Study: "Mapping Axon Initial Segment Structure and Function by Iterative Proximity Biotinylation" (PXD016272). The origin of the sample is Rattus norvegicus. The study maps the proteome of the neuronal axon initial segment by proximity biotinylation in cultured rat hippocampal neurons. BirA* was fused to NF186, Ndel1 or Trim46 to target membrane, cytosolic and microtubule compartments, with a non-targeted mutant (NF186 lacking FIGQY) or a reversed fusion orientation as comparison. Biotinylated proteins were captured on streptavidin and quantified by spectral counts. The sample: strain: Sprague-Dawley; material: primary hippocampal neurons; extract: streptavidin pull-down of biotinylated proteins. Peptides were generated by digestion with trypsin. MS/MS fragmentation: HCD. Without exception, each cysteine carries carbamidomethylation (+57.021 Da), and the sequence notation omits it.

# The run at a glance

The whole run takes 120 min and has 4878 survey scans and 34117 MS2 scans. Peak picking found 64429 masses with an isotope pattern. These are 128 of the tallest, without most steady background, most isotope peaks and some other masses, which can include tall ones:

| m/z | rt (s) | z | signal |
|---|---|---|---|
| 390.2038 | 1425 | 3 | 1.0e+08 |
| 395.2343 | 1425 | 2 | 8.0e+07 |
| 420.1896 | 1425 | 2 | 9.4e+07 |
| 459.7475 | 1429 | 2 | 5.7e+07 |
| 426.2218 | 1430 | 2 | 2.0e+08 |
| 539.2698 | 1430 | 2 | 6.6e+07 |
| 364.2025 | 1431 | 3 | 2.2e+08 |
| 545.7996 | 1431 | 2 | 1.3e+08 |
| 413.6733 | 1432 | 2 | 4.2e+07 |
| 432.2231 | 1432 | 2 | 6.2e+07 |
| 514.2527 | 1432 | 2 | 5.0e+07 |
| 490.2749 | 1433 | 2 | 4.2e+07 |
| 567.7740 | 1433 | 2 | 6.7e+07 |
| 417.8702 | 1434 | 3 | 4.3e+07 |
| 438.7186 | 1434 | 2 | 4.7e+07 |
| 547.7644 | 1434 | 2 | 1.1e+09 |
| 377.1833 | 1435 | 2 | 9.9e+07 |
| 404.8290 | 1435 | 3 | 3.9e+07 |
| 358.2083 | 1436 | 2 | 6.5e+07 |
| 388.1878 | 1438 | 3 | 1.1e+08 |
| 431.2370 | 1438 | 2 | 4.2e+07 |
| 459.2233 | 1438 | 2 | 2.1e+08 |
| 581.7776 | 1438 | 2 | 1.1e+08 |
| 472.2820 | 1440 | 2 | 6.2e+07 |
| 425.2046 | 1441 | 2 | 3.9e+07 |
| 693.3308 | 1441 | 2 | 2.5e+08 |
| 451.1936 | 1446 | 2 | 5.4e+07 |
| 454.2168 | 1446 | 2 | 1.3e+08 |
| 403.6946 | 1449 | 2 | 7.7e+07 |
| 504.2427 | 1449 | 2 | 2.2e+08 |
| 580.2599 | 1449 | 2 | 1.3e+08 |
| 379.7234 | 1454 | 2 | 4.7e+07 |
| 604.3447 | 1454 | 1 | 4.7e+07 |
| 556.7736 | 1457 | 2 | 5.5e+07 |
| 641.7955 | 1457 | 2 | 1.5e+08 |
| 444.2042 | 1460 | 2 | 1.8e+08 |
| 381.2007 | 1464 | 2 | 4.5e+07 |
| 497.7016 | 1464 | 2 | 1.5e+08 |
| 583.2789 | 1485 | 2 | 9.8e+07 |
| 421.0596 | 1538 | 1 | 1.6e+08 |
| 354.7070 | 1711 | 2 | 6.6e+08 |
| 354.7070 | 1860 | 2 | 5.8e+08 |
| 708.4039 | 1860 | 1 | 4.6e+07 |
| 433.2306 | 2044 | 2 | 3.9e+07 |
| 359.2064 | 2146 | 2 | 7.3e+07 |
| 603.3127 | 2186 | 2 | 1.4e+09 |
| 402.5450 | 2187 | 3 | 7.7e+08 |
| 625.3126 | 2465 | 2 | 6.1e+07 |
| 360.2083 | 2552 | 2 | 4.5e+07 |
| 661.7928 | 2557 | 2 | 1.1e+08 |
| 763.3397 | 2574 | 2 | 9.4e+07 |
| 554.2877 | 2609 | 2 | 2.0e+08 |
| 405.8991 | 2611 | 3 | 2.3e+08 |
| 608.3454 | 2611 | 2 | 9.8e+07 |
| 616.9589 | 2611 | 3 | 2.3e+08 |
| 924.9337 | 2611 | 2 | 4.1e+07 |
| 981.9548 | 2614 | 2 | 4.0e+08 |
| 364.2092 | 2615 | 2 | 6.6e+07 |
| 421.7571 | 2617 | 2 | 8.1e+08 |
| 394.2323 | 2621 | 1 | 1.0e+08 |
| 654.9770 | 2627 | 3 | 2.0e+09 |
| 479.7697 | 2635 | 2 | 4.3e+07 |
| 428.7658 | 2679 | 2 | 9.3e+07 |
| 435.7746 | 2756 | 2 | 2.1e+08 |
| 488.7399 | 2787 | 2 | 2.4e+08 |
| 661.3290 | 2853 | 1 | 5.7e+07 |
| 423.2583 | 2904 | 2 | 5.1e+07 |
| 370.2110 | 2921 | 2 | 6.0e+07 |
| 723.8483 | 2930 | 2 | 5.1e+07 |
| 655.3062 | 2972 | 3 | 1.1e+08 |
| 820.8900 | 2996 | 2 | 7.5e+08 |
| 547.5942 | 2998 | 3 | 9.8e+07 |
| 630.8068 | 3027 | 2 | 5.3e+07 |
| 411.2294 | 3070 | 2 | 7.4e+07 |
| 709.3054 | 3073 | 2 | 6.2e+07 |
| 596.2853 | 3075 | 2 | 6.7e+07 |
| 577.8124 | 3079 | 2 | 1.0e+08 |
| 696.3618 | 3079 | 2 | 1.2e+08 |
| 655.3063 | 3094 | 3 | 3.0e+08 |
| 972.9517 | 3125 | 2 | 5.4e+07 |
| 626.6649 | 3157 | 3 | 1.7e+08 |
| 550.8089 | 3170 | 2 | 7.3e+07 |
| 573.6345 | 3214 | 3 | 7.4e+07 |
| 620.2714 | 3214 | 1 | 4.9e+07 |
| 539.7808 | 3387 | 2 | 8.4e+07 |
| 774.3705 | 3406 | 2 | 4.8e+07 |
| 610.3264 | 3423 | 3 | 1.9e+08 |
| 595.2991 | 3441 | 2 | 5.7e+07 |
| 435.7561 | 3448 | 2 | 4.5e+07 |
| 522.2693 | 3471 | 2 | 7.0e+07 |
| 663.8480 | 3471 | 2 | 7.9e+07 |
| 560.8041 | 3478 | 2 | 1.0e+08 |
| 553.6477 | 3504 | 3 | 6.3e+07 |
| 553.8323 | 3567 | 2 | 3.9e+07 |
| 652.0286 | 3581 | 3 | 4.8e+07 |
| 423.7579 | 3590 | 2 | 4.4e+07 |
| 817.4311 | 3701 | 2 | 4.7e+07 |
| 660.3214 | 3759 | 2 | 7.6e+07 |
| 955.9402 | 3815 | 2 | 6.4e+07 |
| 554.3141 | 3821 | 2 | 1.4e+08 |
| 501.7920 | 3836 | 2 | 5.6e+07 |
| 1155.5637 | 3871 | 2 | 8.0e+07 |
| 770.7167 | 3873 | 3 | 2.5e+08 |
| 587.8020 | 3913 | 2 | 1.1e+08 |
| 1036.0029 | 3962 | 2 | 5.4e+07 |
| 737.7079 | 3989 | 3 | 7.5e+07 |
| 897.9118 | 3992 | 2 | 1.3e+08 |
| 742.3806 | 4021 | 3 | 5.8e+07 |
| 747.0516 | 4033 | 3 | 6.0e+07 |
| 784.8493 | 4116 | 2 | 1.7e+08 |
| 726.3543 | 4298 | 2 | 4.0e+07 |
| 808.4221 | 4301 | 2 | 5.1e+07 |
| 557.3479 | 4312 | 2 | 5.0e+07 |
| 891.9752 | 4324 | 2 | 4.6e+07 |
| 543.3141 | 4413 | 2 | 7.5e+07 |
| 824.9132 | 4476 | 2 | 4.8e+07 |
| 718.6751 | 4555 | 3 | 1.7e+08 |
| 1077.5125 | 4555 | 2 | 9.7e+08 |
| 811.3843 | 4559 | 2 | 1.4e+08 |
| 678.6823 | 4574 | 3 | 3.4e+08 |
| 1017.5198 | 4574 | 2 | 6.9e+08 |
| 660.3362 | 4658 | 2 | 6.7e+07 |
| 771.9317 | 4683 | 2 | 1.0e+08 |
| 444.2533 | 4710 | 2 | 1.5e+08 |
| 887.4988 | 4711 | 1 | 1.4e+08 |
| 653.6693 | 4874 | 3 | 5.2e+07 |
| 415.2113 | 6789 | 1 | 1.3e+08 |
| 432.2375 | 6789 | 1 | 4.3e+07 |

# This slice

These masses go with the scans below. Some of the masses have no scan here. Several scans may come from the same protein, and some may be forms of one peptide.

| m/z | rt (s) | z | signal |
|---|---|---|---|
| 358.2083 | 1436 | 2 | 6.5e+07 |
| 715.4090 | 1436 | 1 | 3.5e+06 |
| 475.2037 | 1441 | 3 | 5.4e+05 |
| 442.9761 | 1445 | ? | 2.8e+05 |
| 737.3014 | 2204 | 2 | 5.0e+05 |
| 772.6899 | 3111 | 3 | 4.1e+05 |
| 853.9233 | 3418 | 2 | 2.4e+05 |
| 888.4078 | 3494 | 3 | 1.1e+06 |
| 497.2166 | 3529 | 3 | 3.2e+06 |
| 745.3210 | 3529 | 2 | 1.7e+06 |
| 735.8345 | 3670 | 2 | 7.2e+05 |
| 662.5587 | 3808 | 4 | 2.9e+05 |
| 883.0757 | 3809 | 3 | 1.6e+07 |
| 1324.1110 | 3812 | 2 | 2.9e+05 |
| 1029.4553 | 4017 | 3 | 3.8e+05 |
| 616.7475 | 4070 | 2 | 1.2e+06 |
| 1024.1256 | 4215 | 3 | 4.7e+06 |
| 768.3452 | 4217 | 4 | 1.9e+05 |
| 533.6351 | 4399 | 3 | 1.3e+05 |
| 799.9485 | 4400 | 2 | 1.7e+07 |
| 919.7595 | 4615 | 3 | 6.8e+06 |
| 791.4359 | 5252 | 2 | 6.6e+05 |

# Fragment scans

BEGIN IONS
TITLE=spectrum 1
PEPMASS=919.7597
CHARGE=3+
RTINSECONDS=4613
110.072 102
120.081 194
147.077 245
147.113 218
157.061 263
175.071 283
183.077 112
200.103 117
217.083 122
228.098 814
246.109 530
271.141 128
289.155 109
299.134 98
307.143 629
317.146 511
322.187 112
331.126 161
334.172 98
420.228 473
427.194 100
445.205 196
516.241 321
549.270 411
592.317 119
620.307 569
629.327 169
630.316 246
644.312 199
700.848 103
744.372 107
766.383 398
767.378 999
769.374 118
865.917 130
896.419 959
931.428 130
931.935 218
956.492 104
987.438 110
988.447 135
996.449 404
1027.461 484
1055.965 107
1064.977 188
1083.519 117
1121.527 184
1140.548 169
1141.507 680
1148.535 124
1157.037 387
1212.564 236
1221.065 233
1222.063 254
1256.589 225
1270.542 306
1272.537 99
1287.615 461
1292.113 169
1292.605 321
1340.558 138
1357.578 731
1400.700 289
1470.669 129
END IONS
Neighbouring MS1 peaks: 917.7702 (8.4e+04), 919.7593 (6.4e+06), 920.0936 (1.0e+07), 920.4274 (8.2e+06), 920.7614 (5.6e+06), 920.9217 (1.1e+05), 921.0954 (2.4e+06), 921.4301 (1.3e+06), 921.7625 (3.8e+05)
Peptide: SSAAQAIHPGYGFLSENMEFAELCK (confidence 0.99)
Source protein: a variant or close relative of Methylcrotonoyl-CoA carboxylase subunit alpha, mitochondrial (Mccc1, Q5I0C3)
Matched peaks:
147.113  y1
307.143  y2
420.228  y3
549.270  y4
620.307  y5
767.378  y6
896.419  y7
1027.461  y8
1141.507  y9
1270.542  y10
1357.578  y11
1470.669  y12
996.449  y17^2+
1064.977  y18^2+
1121.527  y19^2+
1157.037  y20^2+
1221.065  y21^2+
1256.589  y22^2+
1292.113  y23^2+
175.071  b2
246.109  b3
317.146  b4
445.205  b5
516.241  b6
629.327  b7
766.383  b8
1083.519  b11
1140.548  b12
1287.615  b13
644.312  b13^2+
1400.700  b14
700.848  b14^2+
744.372  b15^2+
865.917  b17^2+
931.428  b18^2+
1340.558  y11-NH3
1055.965  y18-H2O^2+
1148.535  y20-NH3^2+
1212.564  y21-NH3^2+
157.061  b2-H2O
228.098  b3-H2O
299.134  b4-H2O
427.194  b5-H2O
987.438  b19-NH3^2+
147.077  a2
200.103  internal AQ
217.083  internal SE
271.141  internal AAQ
322.187  internal AIH
331.126  internal SEN
110.072  H immonium
120.081  F immonium
931.935  b18^2+ iso1
1292.605  y23^2+ iso1

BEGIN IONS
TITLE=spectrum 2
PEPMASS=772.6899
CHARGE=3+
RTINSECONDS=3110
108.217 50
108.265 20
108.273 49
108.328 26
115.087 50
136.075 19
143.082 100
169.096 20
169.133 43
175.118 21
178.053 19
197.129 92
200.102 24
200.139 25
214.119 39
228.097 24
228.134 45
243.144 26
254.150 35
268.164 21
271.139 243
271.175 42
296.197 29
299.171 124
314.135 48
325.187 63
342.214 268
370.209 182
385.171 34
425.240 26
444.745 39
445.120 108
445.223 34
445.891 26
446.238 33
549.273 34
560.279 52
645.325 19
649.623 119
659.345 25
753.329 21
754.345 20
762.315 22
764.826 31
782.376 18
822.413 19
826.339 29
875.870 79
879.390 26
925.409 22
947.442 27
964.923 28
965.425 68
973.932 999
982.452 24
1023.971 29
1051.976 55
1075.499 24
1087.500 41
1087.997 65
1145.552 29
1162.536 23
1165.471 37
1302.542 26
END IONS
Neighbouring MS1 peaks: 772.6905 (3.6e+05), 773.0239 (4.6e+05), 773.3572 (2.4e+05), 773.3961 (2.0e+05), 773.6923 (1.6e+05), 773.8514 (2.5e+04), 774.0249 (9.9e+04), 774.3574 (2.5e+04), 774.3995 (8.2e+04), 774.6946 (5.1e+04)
Peptide: AAAGVPVVEGYHGNDQSDECLK (confidence 0.99)
Source protein: Methylcrotonoyl-CoA carboxylase subunit alpha, mitochondrial (Mccc1, Q5I0C3)
Matched peaks:
549.273  y4
879.390  y7
1165.471  y10
1302.542  y11
826.339  y14^2+
875.870  y15^2+
925.409  y16^2+
973.932  y17^2+
1051.976  y19^2+
1087.500  y20^2+
143.082  b2
214.119  b3
271.139  b4
370.209  b5
964.923  y17-H2O^2+
965.425  y17-NH3^2+
115.087  a2
243.144  a4
342.214  a5
169.133  internal VP-CO
197.129  internal VP
200.102  internal AAG
228.134  internal AGV
254.150  internal GVP
296.197  internal VPV
299.171  internal AAGV
325.187  internal AGVP
425.240  internal PVVE
645.325  internal PVVEGY
136.075  Y immonium
1087.997  y20^2+ iso1

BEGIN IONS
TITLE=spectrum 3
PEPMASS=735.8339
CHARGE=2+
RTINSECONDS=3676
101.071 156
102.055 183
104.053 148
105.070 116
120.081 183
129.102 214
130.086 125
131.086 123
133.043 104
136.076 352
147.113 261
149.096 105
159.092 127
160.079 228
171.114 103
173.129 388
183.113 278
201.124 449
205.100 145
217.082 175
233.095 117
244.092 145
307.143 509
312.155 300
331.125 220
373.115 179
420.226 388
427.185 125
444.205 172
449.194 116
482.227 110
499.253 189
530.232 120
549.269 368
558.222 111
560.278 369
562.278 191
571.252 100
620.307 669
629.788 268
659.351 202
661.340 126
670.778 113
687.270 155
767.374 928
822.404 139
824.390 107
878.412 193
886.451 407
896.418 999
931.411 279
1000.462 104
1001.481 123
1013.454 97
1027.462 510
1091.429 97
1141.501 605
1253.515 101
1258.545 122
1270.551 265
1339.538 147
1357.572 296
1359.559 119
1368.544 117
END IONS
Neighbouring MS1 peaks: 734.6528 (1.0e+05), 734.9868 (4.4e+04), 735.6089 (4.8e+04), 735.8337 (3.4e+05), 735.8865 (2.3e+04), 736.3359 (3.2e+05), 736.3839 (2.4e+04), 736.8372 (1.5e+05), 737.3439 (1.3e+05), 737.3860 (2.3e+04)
Against scan 1, this peptide measures about 1286.60 Da lighter. Shared peaks include that scan's y4, y5, y6, y7, y8, y9, y10 and y11.
Peptide: LSENMEFAELCK (confidence 0.99)
Source protein: a variant or close relative of Methylcrotonoyl-CoA carboxylase subunit alpha, mitochondrial (Mccc1, Q5I0C3)
Matched peaks:
147.113  y1
307.143  y2
420.226  y3
549.269  y4
620.307  y5
767.374  y6
896.418  y7
1027.462  y8
1141.501  y9
571.252  y9^2+
1270.551  y10
1357.572  y11
201.124  b2
444.205  b4
129.102  y1-H2O
130.086  y1-NH3
878.412  y7-H2O
1253.515  y10-NH3
670.778  y11-NH3^2+
183.113  b2-H2O
312.155  b3-H2O
427.185  b4-NH3
558.222  b5-NH3
687.270  b6-NH3
173.129  a2
217.082  internal SE
244.092  internal EN
331.125  internal SEN
102.055  E immonium
104.053  M immonium
120.081  F immonium
133.043  C(cam) immonium

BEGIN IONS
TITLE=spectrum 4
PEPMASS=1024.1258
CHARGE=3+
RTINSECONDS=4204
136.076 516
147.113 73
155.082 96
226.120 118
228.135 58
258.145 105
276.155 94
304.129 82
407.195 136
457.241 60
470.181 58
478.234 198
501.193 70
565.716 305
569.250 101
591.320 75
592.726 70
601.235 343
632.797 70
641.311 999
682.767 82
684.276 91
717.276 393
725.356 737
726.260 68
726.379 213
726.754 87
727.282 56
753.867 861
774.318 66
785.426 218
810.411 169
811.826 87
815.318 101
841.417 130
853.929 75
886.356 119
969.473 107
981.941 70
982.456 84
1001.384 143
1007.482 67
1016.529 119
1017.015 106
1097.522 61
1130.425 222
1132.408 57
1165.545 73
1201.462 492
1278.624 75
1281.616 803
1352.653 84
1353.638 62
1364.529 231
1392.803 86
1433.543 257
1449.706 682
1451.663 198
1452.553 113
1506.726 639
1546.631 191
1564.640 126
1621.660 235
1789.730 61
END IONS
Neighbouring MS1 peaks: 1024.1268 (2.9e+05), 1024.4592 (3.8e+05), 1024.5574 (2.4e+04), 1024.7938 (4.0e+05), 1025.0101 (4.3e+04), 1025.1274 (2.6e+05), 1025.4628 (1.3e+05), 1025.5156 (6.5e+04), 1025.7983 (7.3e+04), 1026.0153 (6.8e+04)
Peptide: NSMHVDMADEAYSIGPAPSQQSYLAMEK (confidence 0.99)
Source protein: Methylcrotonoyl-CoA carboxylase subunit alpha, mitochondrial (Mccc1, Q5I0C3)
Matched peaks:
147.113  y1
276.155  y2
407.195  y3
478.234  y4
591.320  y5
841.417  y7
969.473  y8
1097.522  y9
1281.616  y11
641.311  y11^2+
1352.653  y12
1449.706  y13
725.356  y13^2+
1506.726  y14
753.867  y14^2+
810.411  y15^2+
853.929  y16^2+
470.181  b4
569.250  b5
684.276  b6
815.318  b7
886.356  b8
1001.384  b9
501.193  b9^2+
1130.425  b10
565.716  b10^2+
1201.462  b11
601.235  b11^2+
1364.529  b12
682.767  b12^2+
1564.640  b14
1621.660  b15
258.145  y2-H2O
632.797  y11-NH3^2+
592.726  b11-NH3^2+
1433.543  b13-H2O
717.276  b13-H2O^2+
1546.631  b14-H2O
774.318  b14-NH3^2+
155.082  internal GP
226.120  internal GPA
136.076  Y immonium

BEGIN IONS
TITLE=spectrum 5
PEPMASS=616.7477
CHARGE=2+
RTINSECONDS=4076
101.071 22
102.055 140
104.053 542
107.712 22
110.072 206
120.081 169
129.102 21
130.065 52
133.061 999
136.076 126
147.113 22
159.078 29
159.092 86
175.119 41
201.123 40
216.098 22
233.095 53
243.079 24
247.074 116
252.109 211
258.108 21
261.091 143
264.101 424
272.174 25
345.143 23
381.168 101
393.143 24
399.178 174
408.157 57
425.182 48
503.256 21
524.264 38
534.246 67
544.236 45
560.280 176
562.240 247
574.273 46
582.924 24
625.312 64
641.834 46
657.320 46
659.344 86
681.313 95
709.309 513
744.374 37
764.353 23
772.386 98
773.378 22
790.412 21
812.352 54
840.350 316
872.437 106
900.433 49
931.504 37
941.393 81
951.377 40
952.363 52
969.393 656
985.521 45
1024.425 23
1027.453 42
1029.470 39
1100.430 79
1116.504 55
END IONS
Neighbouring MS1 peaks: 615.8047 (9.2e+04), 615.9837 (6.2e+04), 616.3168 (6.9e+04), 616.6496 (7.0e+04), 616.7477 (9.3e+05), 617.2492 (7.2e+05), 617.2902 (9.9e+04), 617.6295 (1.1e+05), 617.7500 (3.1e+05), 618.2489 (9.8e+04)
Peptide: HNFYFMEMN (confidence 0.99)
Source protein: Methylcrotonoyl-CoA carboxylase subunit alpha, mitochondrial (Mccc1, Q5I0C3)
Matched peaks:
133.061  y1
264.101  y2
393.143  y3
252.109  b2
399.178  b3
562.240  b4
709.309  b5
840.350  b6
969.393  b7
1100.430  b8
247.074  y2-NH3
381.168  b3-H2O
544.236  b4-H2O
951.377  b7-H2O
952.363  b7-NH3
534.246  a4
681.313  a5
812.352  a6
941.393  a7
233.095  internal ME-CO
243.079  internal ME-H2O
261.091  internal ME
408.157  internal FME
425.182  internal NFY
102.055  E immonium
104.053  M immonium
110.072  H immonium
120.081  F immonium
136.076  Y immonium

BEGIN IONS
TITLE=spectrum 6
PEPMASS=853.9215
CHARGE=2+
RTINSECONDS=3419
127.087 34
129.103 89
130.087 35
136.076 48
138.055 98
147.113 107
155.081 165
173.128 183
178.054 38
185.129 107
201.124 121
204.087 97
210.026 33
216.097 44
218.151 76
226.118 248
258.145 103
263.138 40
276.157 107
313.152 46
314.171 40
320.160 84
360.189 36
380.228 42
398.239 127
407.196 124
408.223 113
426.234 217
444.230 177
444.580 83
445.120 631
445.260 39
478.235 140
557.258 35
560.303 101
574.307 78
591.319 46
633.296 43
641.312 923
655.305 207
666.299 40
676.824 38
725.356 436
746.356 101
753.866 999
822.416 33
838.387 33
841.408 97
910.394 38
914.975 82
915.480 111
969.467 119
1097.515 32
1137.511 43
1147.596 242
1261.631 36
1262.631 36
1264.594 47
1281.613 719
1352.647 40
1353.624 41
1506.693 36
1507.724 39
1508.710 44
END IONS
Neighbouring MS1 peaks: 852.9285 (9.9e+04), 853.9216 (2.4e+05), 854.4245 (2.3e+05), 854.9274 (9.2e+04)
Compared with scan 4, the neutral mass is about 1363.53 Da lighter. Shared peaks include scan 4's y7, y8, y9, y11, y11^2+, y12, y13^2+ and y14^2+.
Peptide: SIGPAPSQQSYLAMEK (confidence 0.99)
Source protein: Methylcrotonoyl-CoA carboxylase subunit alpha, mitochondrial (Mccc1, Q5I0C3)
Matched peaks:
147.113  y1
276.157  y2
407.196  y3
478.235  y4
591.319  y5
841.408  y7
969.467  y8
1097.515  y9
1281.613  y11
641.312  y11^2+
1352.647  y12
676.824  y12^2+
725.356  y13^2+
753.866  y14^2+
201.124  b2
258.145  b3
426.234  b5
129.103  y1-H2O
130.087  y1-NH3
1264.594  y11-NH3
408.223  b5-H2O
173.128  a2
398.239  a5
127.087  internal GP-CO
155.081  internal GP
185.129  internal LA
216.097  internal SQ
226.118  internal GPA
313.152  internal PSQ
136.076  Y immonium

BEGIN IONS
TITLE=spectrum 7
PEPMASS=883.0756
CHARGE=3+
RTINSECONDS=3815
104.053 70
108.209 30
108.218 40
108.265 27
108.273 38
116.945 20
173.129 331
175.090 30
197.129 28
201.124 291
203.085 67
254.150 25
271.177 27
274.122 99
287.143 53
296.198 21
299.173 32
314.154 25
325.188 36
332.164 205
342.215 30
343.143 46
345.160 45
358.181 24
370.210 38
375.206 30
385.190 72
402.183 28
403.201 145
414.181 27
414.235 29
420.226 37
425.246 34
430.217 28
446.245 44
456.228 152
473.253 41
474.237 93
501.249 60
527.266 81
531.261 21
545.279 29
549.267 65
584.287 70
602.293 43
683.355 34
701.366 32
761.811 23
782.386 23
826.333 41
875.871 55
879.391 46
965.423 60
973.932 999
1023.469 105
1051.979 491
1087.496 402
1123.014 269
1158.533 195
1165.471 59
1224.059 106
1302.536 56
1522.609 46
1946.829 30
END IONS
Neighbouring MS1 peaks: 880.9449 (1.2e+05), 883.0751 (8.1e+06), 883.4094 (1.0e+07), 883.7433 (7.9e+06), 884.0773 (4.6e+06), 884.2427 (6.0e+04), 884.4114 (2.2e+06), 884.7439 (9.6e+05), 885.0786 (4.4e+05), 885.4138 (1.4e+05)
Relative to scan 2, the neutral mass is about 331.16 Da heavier. The peaks in common include scan 2's y7, y10, y11, y14^2+, y15^2+, y17^2+, y19^2+ and y20^2+. Moved by the same mass: that scan's b2 to 474.237 (b5 here), b3 to 545.279 (b6 here), b4 to 602.293 (b7 here), b5 to 701.366 (b8 here).
Peptide: SIMAAAGVPVVEGYHGNDQSDECLK (confidence 0.99)
Source protein: Methylcrotonoyl-CoA carboxylase subunit alpha, mitochondrial (Mccc1, Q5I0C3)
Matched peaks:
420.226  y3
549.267  y4
879.391  y7
1165.471  y10
1302.536  y11
1522.609  y13
761.811  y13^2+
826.333  y14^2+
875.871  y15^2+
1946.829  y17
973.932  y17^2+
1023.469  y18^2+
1051.979  y19^2+
1087.496  y20^2+
1123.014  y21^2+
1158.533  y22^2+
1224.059  y23^2+
201.124  b2
332.164  b3
403.201  b4
474.237  b5
545.279  b6
602.293  b7
701.366  b8
531.261  y4-H2O
965.423  y17-NH3^2+
314.154  b3-H2O
385.190  b4-H2O
456.228  b5-H2O
527.266  b6-H2O
584.287  b7-H2O
683.355  b8-H2O
173.129  a2
375.206  a4
446.245  a5
175.090  internal MA-CO
197.129  internal VP
203.085  internal MA
254.150  internal GVP
274.122  internal CL
296.198  internal VPV
299.173  internal AAGV
325.188  internal AGVP
345.160  internal MAAA
104.053  M immonium

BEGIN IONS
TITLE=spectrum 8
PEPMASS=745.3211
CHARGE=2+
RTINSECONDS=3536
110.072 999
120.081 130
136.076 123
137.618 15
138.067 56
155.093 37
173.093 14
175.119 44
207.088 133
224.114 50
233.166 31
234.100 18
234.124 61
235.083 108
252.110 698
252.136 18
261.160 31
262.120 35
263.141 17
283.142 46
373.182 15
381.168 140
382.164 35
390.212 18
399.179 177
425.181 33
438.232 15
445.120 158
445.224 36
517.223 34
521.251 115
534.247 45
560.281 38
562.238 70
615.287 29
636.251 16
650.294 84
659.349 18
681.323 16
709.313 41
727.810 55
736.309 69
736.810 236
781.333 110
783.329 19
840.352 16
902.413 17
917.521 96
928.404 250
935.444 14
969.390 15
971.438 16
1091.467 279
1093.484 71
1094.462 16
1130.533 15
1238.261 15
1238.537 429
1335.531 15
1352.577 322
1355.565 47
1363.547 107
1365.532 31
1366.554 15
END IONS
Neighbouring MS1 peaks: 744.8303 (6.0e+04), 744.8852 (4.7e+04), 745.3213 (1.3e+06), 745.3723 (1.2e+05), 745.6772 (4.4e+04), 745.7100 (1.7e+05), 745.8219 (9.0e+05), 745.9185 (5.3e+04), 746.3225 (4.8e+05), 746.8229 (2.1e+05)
Relative to scan 5, this peptide measures about 257.15 Da heavier. Recurring here: that scan's b2, b3, b4, b5, b6 and b7. Moved by the same mass: scan 5's y1 to 390.212 (y3 here), y2 to 521.251 (y4 here), y3 to 650.294 (y5 here).
Peptide: HNFYFMEMNTR (confidence 0.99)
Source protein: Methylcrotonoyl-CoA carboxylase subunit alpha, mitochondrial (Mccc1, Q5I0C3)
Matched peaks:
175.119  y1
390.212  y3
521.251  y4
650.294  y5
781.333  y6
928.404  y7
1091.467  y8
1238.537  y9
1352.577  y10
252.110  b2
399.179  b3
562.238  b4
709.313  b5
840.352  b6
969.390  b7
373.182  y3-NH3
382.164  y6-H2O^2+
234.100  b2-H2O
235.083  b2-NH3
381.168  b3-H2O
224.114  a2
534.247  a4
736.810  precursor-NH3^2+
234.124  internal NF-CO
262.120  internal NF
425.181  internal NFY
110.072  H immonium
120.081  F immonium
136.076  Y immonium

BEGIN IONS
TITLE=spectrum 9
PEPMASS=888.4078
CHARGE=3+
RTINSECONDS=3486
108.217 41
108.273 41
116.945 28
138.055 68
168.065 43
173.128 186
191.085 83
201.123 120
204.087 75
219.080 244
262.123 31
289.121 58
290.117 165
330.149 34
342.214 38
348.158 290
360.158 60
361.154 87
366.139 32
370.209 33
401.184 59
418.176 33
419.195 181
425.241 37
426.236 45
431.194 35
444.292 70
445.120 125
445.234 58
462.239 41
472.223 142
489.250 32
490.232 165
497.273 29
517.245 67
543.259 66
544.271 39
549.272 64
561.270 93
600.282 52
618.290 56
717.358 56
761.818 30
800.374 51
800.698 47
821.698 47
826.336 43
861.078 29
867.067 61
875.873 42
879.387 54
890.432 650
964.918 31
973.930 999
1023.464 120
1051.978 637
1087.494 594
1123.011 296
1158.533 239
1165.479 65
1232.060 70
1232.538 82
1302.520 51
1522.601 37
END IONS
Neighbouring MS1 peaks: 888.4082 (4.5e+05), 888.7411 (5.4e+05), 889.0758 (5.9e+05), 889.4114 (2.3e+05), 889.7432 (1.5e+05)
Relative to scan 7, this peptide measures about 16.00 Da heavier. Recurring here: that scan's y14^2+, y15^2+, y17^2+, y18^2+, y19^2+, y20^2+, y21^2+ and y22^2+. Shifted by that mass: that scan's b3 to 348.158, b4 to 419.195, b5 to 490.232, b6 to 561.270, b7 to 618.290.
Peptide: SIM[+15.9949]AAAGVPVVEGYHGNDQSDECLK (confidence 0.99)
Source protein: Methylcrotonoyl-CoA carboxylase subunit alpha, mitochondrial (Mccc1, Q5I0C3)
Matched peaks:
549.272  y4
879.387  y7
1165.479  y10
761.818  y13^2+
826.336  y14^2+
875.873  y15^2+
973.930  y17^2+
1023.464  y18^2+
1051.978  y19^2+
1087.494  y20^2+
1123.011  y21^2+
1158.533  y22^2+
1232.060  y23^2+
821.698  y23^3+
201.123  b2
348.158  b3
419.195  b4
490.232  b5
561.270  b6
618.290  b7
717.358  b8
431.194  y7-H2O^2+
964.918  y17-H2O^2+
330.149  b3-H2O
401.184  b4-H2O
426.236  b5-CH4SO
472.223  b5-H2O
497.273  b6-CH4SO
543.259  b6-H2O
600.282  b7-H2O
173.128  a2
462.239  a5
191.085  internal M[+15.9949]A-CO
219.080  internal M[+15.9949]A
290.117  internal M[+15.9949]AA
361.154  internal M[+15.9949]AAA
425.241  internal PVVE

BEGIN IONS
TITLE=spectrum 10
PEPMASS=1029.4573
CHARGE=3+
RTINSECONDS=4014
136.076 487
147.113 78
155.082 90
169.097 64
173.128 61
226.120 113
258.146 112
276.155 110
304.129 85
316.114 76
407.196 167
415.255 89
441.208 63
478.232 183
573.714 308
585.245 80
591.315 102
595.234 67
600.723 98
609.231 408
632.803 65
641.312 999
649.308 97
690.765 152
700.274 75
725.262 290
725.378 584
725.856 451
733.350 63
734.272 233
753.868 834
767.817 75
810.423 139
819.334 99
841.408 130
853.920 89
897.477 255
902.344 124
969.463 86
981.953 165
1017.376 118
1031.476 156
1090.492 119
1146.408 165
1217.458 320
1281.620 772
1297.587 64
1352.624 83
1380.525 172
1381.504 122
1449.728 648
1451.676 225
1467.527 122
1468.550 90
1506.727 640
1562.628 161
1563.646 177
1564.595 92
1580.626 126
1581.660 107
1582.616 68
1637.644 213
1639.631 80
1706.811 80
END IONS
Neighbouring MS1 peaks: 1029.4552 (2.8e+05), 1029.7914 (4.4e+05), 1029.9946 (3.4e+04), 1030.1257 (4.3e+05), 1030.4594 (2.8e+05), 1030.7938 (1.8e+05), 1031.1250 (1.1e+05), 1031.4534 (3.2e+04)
Compared with scan 4, the neutral mass is about 15.99 Da heavier. Shared peaks include scan 4's y8, y11, y11^2+, y13, y14, y14^2+, y15^2+ and y16^2+. Shifted by that mass: scan 4's b5 to 585.245, b6 to 700.274, b8 to 902.344, b9 to 1017.376, b10 to 1146.408.
Peptide: NSM[+15.9949]HVDMADEAYSIGPAPSQQSYLAMEK (confidence 0.98)
Source protein: Methylcrotonoyl-CoA carboxylase subunit alpha, mitochondrial (Mccc1, Q5I0C3)
Matched peaks:
147.113  y1
276.155  y2
407.196  y3
478.232  y4
591.315  y5
841.408  y7
969.463  y8
1281.620  y11
641.312  y11^2+
1449.728  y13
1506.727  y14
753.868  y14^2+
810.423  y15^2+
1706.811  y16
853.920  y16^2+
585.245  b5
700.274  b6
902.344  b8
1017.376  b9
1146.408  b10
573.714  b10^2+
1217.458  b11
609.231  b11^2+
1380.525  b12
690.765  b12^2+
1467.527  b13
734.272  b13^2+
1580.626  b14
1637.644  b15
819.334  b15^2+
258.146  y2-H2O
632.803  y11-NH3^2+
600.723  b11-NH3^2+
725.262  b13-H2O^2+
1562.628  b14-H2O
155.082  internal GP
169.097  internal PA
226.120  internal GPA
316.114  internal ADE
441.208  internal PSQQ
136.076  Y immonium

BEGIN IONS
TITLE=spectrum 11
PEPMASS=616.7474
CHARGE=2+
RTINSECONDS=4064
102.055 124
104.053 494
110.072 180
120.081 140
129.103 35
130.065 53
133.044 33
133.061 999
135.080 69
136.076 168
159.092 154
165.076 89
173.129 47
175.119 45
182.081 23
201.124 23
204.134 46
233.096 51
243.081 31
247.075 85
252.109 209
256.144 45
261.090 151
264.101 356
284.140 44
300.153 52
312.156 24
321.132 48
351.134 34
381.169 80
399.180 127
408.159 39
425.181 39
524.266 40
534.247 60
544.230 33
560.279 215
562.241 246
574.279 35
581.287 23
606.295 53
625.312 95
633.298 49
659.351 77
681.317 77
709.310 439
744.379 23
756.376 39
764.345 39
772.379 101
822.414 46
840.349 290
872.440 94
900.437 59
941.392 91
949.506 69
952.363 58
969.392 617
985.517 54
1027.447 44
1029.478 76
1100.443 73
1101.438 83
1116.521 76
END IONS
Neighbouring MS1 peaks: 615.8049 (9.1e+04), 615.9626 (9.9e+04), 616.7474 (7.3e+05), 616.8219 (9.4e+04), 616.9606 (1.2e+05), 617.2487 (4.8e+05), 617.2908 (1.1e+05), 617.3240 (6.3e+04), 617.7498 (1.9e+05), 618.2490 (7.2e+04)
The same precursor as scan 5 and at about the same time. Shared peaks include scan 5's b3, b4, b5, b6, b7, b8, y1 and y2.
Peptide: HNFYFMEMN (confidence 0.99)
Source protein: Methylcrotonoyl-CoA carboxylase subunit alpha, mitochondrial (Mccc1, Q5I0C3)
Matched peaks:
133.061  y1
264.101  y2
252.109  b2
399.180  b3
562.241  b4
709.310  b5
840.349  b6
969.392  b7
1100.443  b8
247.075  y2-NH3
381.169  b3-H2O
544.230  b4-H2O
952.363  b7-NH3
534.247  a4
681.317  a5
941.392  a7
233.096  internal ME-CO
243.081  internal ME-H2O
261.090  internal ME
408.159  internal FME
425.181  internal NFY
102.055  E immonium
104.053  M immonium
110.072  H immonium
120.081  F immonium
136.076  Y immonium
1101.438  b8 iso1

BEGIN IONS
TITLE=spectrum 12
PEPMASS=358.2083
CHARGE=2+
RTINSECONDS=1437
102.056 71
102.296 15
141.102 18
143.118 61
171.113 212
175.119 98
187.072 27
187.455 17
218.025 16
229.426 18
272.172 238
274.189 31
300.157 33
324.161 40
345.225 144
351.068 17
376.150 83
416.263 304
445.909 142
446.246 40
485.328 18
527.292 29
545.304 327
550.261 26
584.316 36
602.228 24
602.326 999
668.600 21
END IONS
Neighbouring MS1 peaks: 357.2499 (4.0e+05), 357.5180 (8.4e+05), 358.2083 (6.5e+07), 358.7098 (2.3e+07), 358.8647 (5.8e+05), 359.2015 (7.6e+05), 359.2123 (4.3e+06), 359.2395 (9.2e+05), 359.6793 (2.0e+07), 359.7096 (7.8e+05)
Peptide: LGEAAVR (confidence 0.99)
Source protein: Methylcrotonoyl-CoA carboxylase subunit alpha, mitochondrial (Mccc1, Q5I0C3)
Matched peaks:
175.119  y1
274.189  y2
345.225  y3
416.263  y4
545.304  y5
602.326  y6
171.113  b2
300.157  b3
527.292  y5-H2O
584.316  y6-H2O
143.118  a2
187.072  internal GE
102.056  E immonium

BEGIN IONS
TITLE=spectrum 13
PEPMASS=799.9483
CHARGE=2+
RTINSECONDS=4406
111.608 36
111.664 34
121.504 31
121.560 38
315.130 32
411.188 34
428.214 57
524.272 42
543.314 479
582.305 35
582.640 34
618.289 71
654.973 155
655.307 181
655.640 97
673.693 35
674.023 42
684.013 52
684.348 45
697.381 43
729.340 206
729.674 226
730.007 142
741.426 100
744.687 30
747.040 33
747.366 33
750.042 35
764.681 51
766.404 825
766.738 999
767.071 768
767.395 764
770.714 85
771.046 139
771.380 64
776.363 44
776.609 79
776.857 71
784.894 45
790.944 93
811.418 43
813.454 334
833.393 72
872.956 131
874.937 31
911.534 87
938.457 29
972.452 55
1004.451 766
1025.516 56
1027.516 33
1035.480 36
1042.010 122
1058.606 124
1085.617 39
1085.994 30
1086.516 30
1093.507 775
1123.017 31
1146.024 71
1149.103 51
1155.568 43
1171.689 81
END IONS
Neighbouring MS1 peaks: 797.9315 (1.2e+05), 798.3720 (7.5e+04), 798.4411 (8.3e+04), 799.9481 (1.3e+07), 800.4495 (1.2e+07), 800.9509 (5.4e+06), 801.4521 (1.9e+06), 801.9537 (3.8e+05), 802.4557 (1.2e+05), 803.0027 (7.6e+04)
Peptide: QEGIIFIGPPSTAIR (confidence 0.90)
Source protein: Methylcrotonoyl-CoA carboxylase subunit alpha, mitochondrial (Mccc1, Q5I0C3)
Matched peaks:
741.426  y7
911.534  y9
1058.606  y10
1171.689  y11
315.130  b3
428.214  b4
411.188  b4-NH3
524.272  b5-NH3
790.944  precursor-H2O^2+

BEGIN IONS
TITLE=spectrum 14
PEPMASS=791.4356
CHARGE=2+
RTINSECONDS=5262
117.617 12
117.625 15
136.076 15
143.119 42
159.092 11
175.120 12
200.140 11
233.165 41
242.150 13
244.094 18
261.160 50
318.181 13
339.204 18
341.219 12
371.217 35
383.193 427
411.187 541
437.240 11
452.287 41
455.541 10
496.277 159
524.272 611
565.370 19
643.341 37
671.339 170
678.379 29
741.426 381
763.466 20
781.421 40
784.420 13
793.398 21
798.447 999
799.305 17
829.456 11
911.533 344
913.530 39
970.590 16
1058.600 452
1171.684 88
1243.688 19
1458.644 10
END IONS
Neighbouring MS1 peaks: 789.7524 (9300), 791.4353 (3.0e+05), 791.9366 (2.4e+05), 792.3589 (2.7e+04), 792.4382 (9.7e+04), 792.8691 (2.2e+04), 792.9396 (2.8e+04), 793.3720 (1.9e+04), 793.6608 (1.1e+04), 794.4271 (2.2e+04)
Against scan 13, the neutral mass is about 17.03 Da lighter. Shared peaks include that scan's y7, y9, y10 and y11. Moved by the same mass: that scan's b4 to 411.187.
Peptide: [-17.0265]-QEGIIFIGPPSTAIR (confidence 0.90)
Source protein: Methylcrotonoyl-CoA carboxylase subunit alpha, mitochondrial (Mccc1, Q5I0C3)
Matched peaks:
175.120  y1
741.426  y7
371.217  y7^2+
798.447  y8
911.533  y9
1058.600  y10
1171.684  y11
411.187  b4
524.272  b5
671.339  b6
784.420  b7
781.421  y8-NH3
383.193  a4
496.277  a5
643.341  a6
233.165  internal IF-CO
261.160  internal IF
318.181  internal FIG

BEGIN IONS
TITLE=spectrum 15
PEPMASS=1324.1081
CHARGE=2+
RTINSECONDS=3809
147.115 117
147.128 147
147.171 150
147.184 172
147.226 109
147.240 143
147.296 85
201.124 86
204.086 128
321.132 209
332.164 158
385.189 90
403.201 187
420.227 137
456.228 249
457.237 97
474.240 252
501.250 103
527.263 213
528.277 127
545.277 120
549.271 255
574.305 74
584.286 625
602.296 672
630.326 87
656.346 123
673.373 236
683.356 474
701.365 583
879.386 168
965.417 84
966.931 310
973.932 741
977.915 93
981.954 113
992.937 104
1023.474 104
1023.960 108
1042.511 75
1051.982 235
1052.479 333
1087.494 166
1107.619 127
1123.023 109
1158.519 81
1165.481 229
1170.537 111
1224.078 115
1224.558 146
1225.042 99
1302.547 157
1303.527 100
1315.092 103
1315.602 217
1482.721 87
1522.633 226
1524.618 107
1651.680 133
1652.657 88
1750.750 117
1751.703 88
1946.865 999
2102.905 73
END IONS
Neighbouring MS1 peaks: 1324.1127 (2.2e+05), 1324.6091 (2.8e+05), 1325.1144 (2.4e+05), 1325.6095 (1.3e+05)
The same neutral mass as scan 7, in a different charge state and at about the same time. Recurring here: scan 7's y13, y17, y17^2+, y18^2+, y19^2+, y20^2+, y21^2+ and y22^2+.
Peptide: SIMAAAGVPVVEGYHGNDQSDECLK (confidence 0.99)
Source protein: Methylcrotonoyl-CoA carboxylase subunit alpha, mitochondrial (Mccc1, Q5I0C3)
Matched peaks:
147.115  y1
420.227  y3
549.271  y4
879.386  y7
1165.481  y10
1302.547  y11
1522.633  y13
1651.680  y14
1750.750  y15
1946.865  y17
973.932  y17^2+
1023.474  y18^2+
2102.905  y19
1051.982  y19^2+
1087.494  y20^2+
1123.023  y21^2+
1158.519  y22^2+
201.124  b2
332.164  b3
403.201  b4
474.240  b5
545.277  b6
602.296  b7
701.365  b8
1482.721  b15
965.417  y17-NH3^2+
385.189  b4-H2O
456.228  b5-H2O
527.263  b6-H2O
584.286  b7-H2O
683.356  b8-H2O
574.305  a7
673.373  a8
1315.092  precursor-H2O^2+
1315.602  precursor-NH3^2+
1052.479  y19^2+ iso1

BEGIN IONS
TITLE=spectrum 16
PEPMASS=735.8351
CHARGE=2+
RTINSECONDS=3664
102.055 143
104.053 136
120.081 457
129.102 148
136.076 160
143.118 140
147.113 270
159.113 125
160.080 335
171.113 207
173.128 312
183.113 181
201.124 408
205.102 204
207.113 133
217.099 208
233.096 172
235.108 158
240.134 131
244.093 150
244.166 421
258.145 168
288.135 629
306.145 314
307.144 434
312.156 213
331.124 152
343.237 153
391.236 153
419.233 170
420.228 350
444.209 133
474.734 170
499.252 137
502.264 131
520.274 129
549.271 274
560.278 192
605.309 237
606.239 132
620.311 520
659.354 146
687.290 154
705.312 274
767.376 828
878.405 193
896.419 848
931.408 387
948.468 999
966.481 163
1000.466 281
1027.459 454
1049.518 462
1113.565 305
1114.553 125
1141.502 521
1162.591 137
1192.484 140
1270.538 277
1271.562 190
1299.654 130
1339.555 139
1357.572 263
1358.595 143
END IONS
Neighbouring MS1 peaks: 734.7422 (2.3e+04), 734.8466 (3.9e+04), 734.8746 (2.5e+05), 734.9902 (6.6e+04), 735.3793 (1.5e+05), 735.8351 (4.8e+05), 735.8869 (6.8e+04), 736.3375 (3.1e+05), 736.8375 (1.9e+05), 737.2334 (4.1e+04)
The same precursor as scan 3 and at about the same time. Shared peaks include that scan's y4, y5, y6, y7, y8, y9, y10 and y11.
Peptide: LSENMEFAELCK (confidence 0.99)
Source protein: a variant or close relative of Methylcrotonoyl-CoA carboxylase subunit alpha, mitochondrial (Mccc1, Q5I0C3)
Matched peaks:
147.113  y1
307.144  y2
420.228  y3
549.271  y4
620.311  y5
767.376  y6
896.419  y7
1027.459  y8
1141.502  y9
1270.538  y10
1357.572  y11
201.124  b2
444.209  b4
129.102  y1-H2O
878.405  y7-H2O
1339.555  y11-H2O
183.113  b2-H2O
312.156  b3-H2O
173.128  a2
244.093  internal EN
331.124  internal SEN
102.055  E immonium
104.053  M immonium
120.081  F immonium

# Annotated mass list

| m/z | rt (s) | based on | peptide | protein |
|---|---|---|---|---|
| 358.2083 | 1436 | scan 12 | LGEAAVR | Mccc1 |
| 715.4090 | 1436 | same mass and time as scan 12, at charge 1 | LGEAAVR | Mccc1 |
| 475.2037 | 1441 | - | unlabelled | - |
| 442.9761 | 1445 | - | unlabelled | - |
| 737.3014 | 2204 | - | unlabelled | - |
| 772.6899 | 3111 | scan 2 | AAAGVPVVEGYHGNDQSDECLK | Mccc1 |
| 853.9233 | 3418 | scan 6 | SIGPAPSQQSYLAMEK | Mccc1 |
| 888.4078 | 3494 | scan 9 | SIM[+15.9949]AAAGVPVVEGYHGNDQSDECLK | Mccc1 |
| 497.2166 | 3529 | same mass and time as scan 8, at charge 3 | HNFYFMEMNTR | Mccc1 |
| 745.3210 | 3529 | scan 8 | HNFYFMEMNTR | Mccc1 |
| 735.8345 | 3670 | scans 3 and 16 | LSENMEFAELCK | a variant or close relative of Mccc1 |
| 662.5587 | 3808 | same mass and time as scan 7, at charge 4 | SIMAAAGVPVVEGYHGNDQSDECLK | Mccc1 |
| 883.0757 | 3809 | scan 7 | SIMAAAGVPVVEGYHGNDQSDECLK | Mccc1 |
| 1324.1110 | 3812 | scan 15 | SIMAAAGVPVVEGYHGNDQSDECLK | Mccc1 |
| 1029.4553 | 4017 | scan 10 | NSM[+15.9949]HVDMADEAYSIGPAPSQQSYLAMEK | Mccc1 |
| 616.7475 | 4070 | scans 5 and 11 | HNFYFMEMN | Mccc1 |
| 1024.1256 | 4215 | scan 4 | NSMHVDMADEAYSIGPAPSQQSYLAMEK | Mccc1 |
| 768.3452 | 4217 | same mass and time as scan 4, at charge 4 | NSMHVDMADEAYSIGPAPSQQSYLAMEK | Mccc1 |
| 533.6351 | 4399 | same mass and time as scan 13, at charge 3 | QEGIIFIGPPSTAIR | Mccc1 |
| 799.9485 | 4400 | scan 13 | QEGIIFIGPPSTAIR | Mccc1 |
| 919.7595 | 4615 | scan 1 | SSAAQAIHPGYGFLSENMEFAELCK | a variant or close relative of Mccc1 |
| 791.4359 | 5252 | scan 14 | [-17.0265]-QEGIIFIGPPSTAIR | Mccc1 |

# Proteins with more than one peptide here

- Scans 1, 2, 3, 4, 5, 6, 7, 8, 9, 10, 11, 12, 13, 14, 15 and 16: 10 peptides of Methylcrotonoyl-CoA carboxylase subunit alpha, mitochondrial (Mccc1, Q5I0C3) or of its close relatives.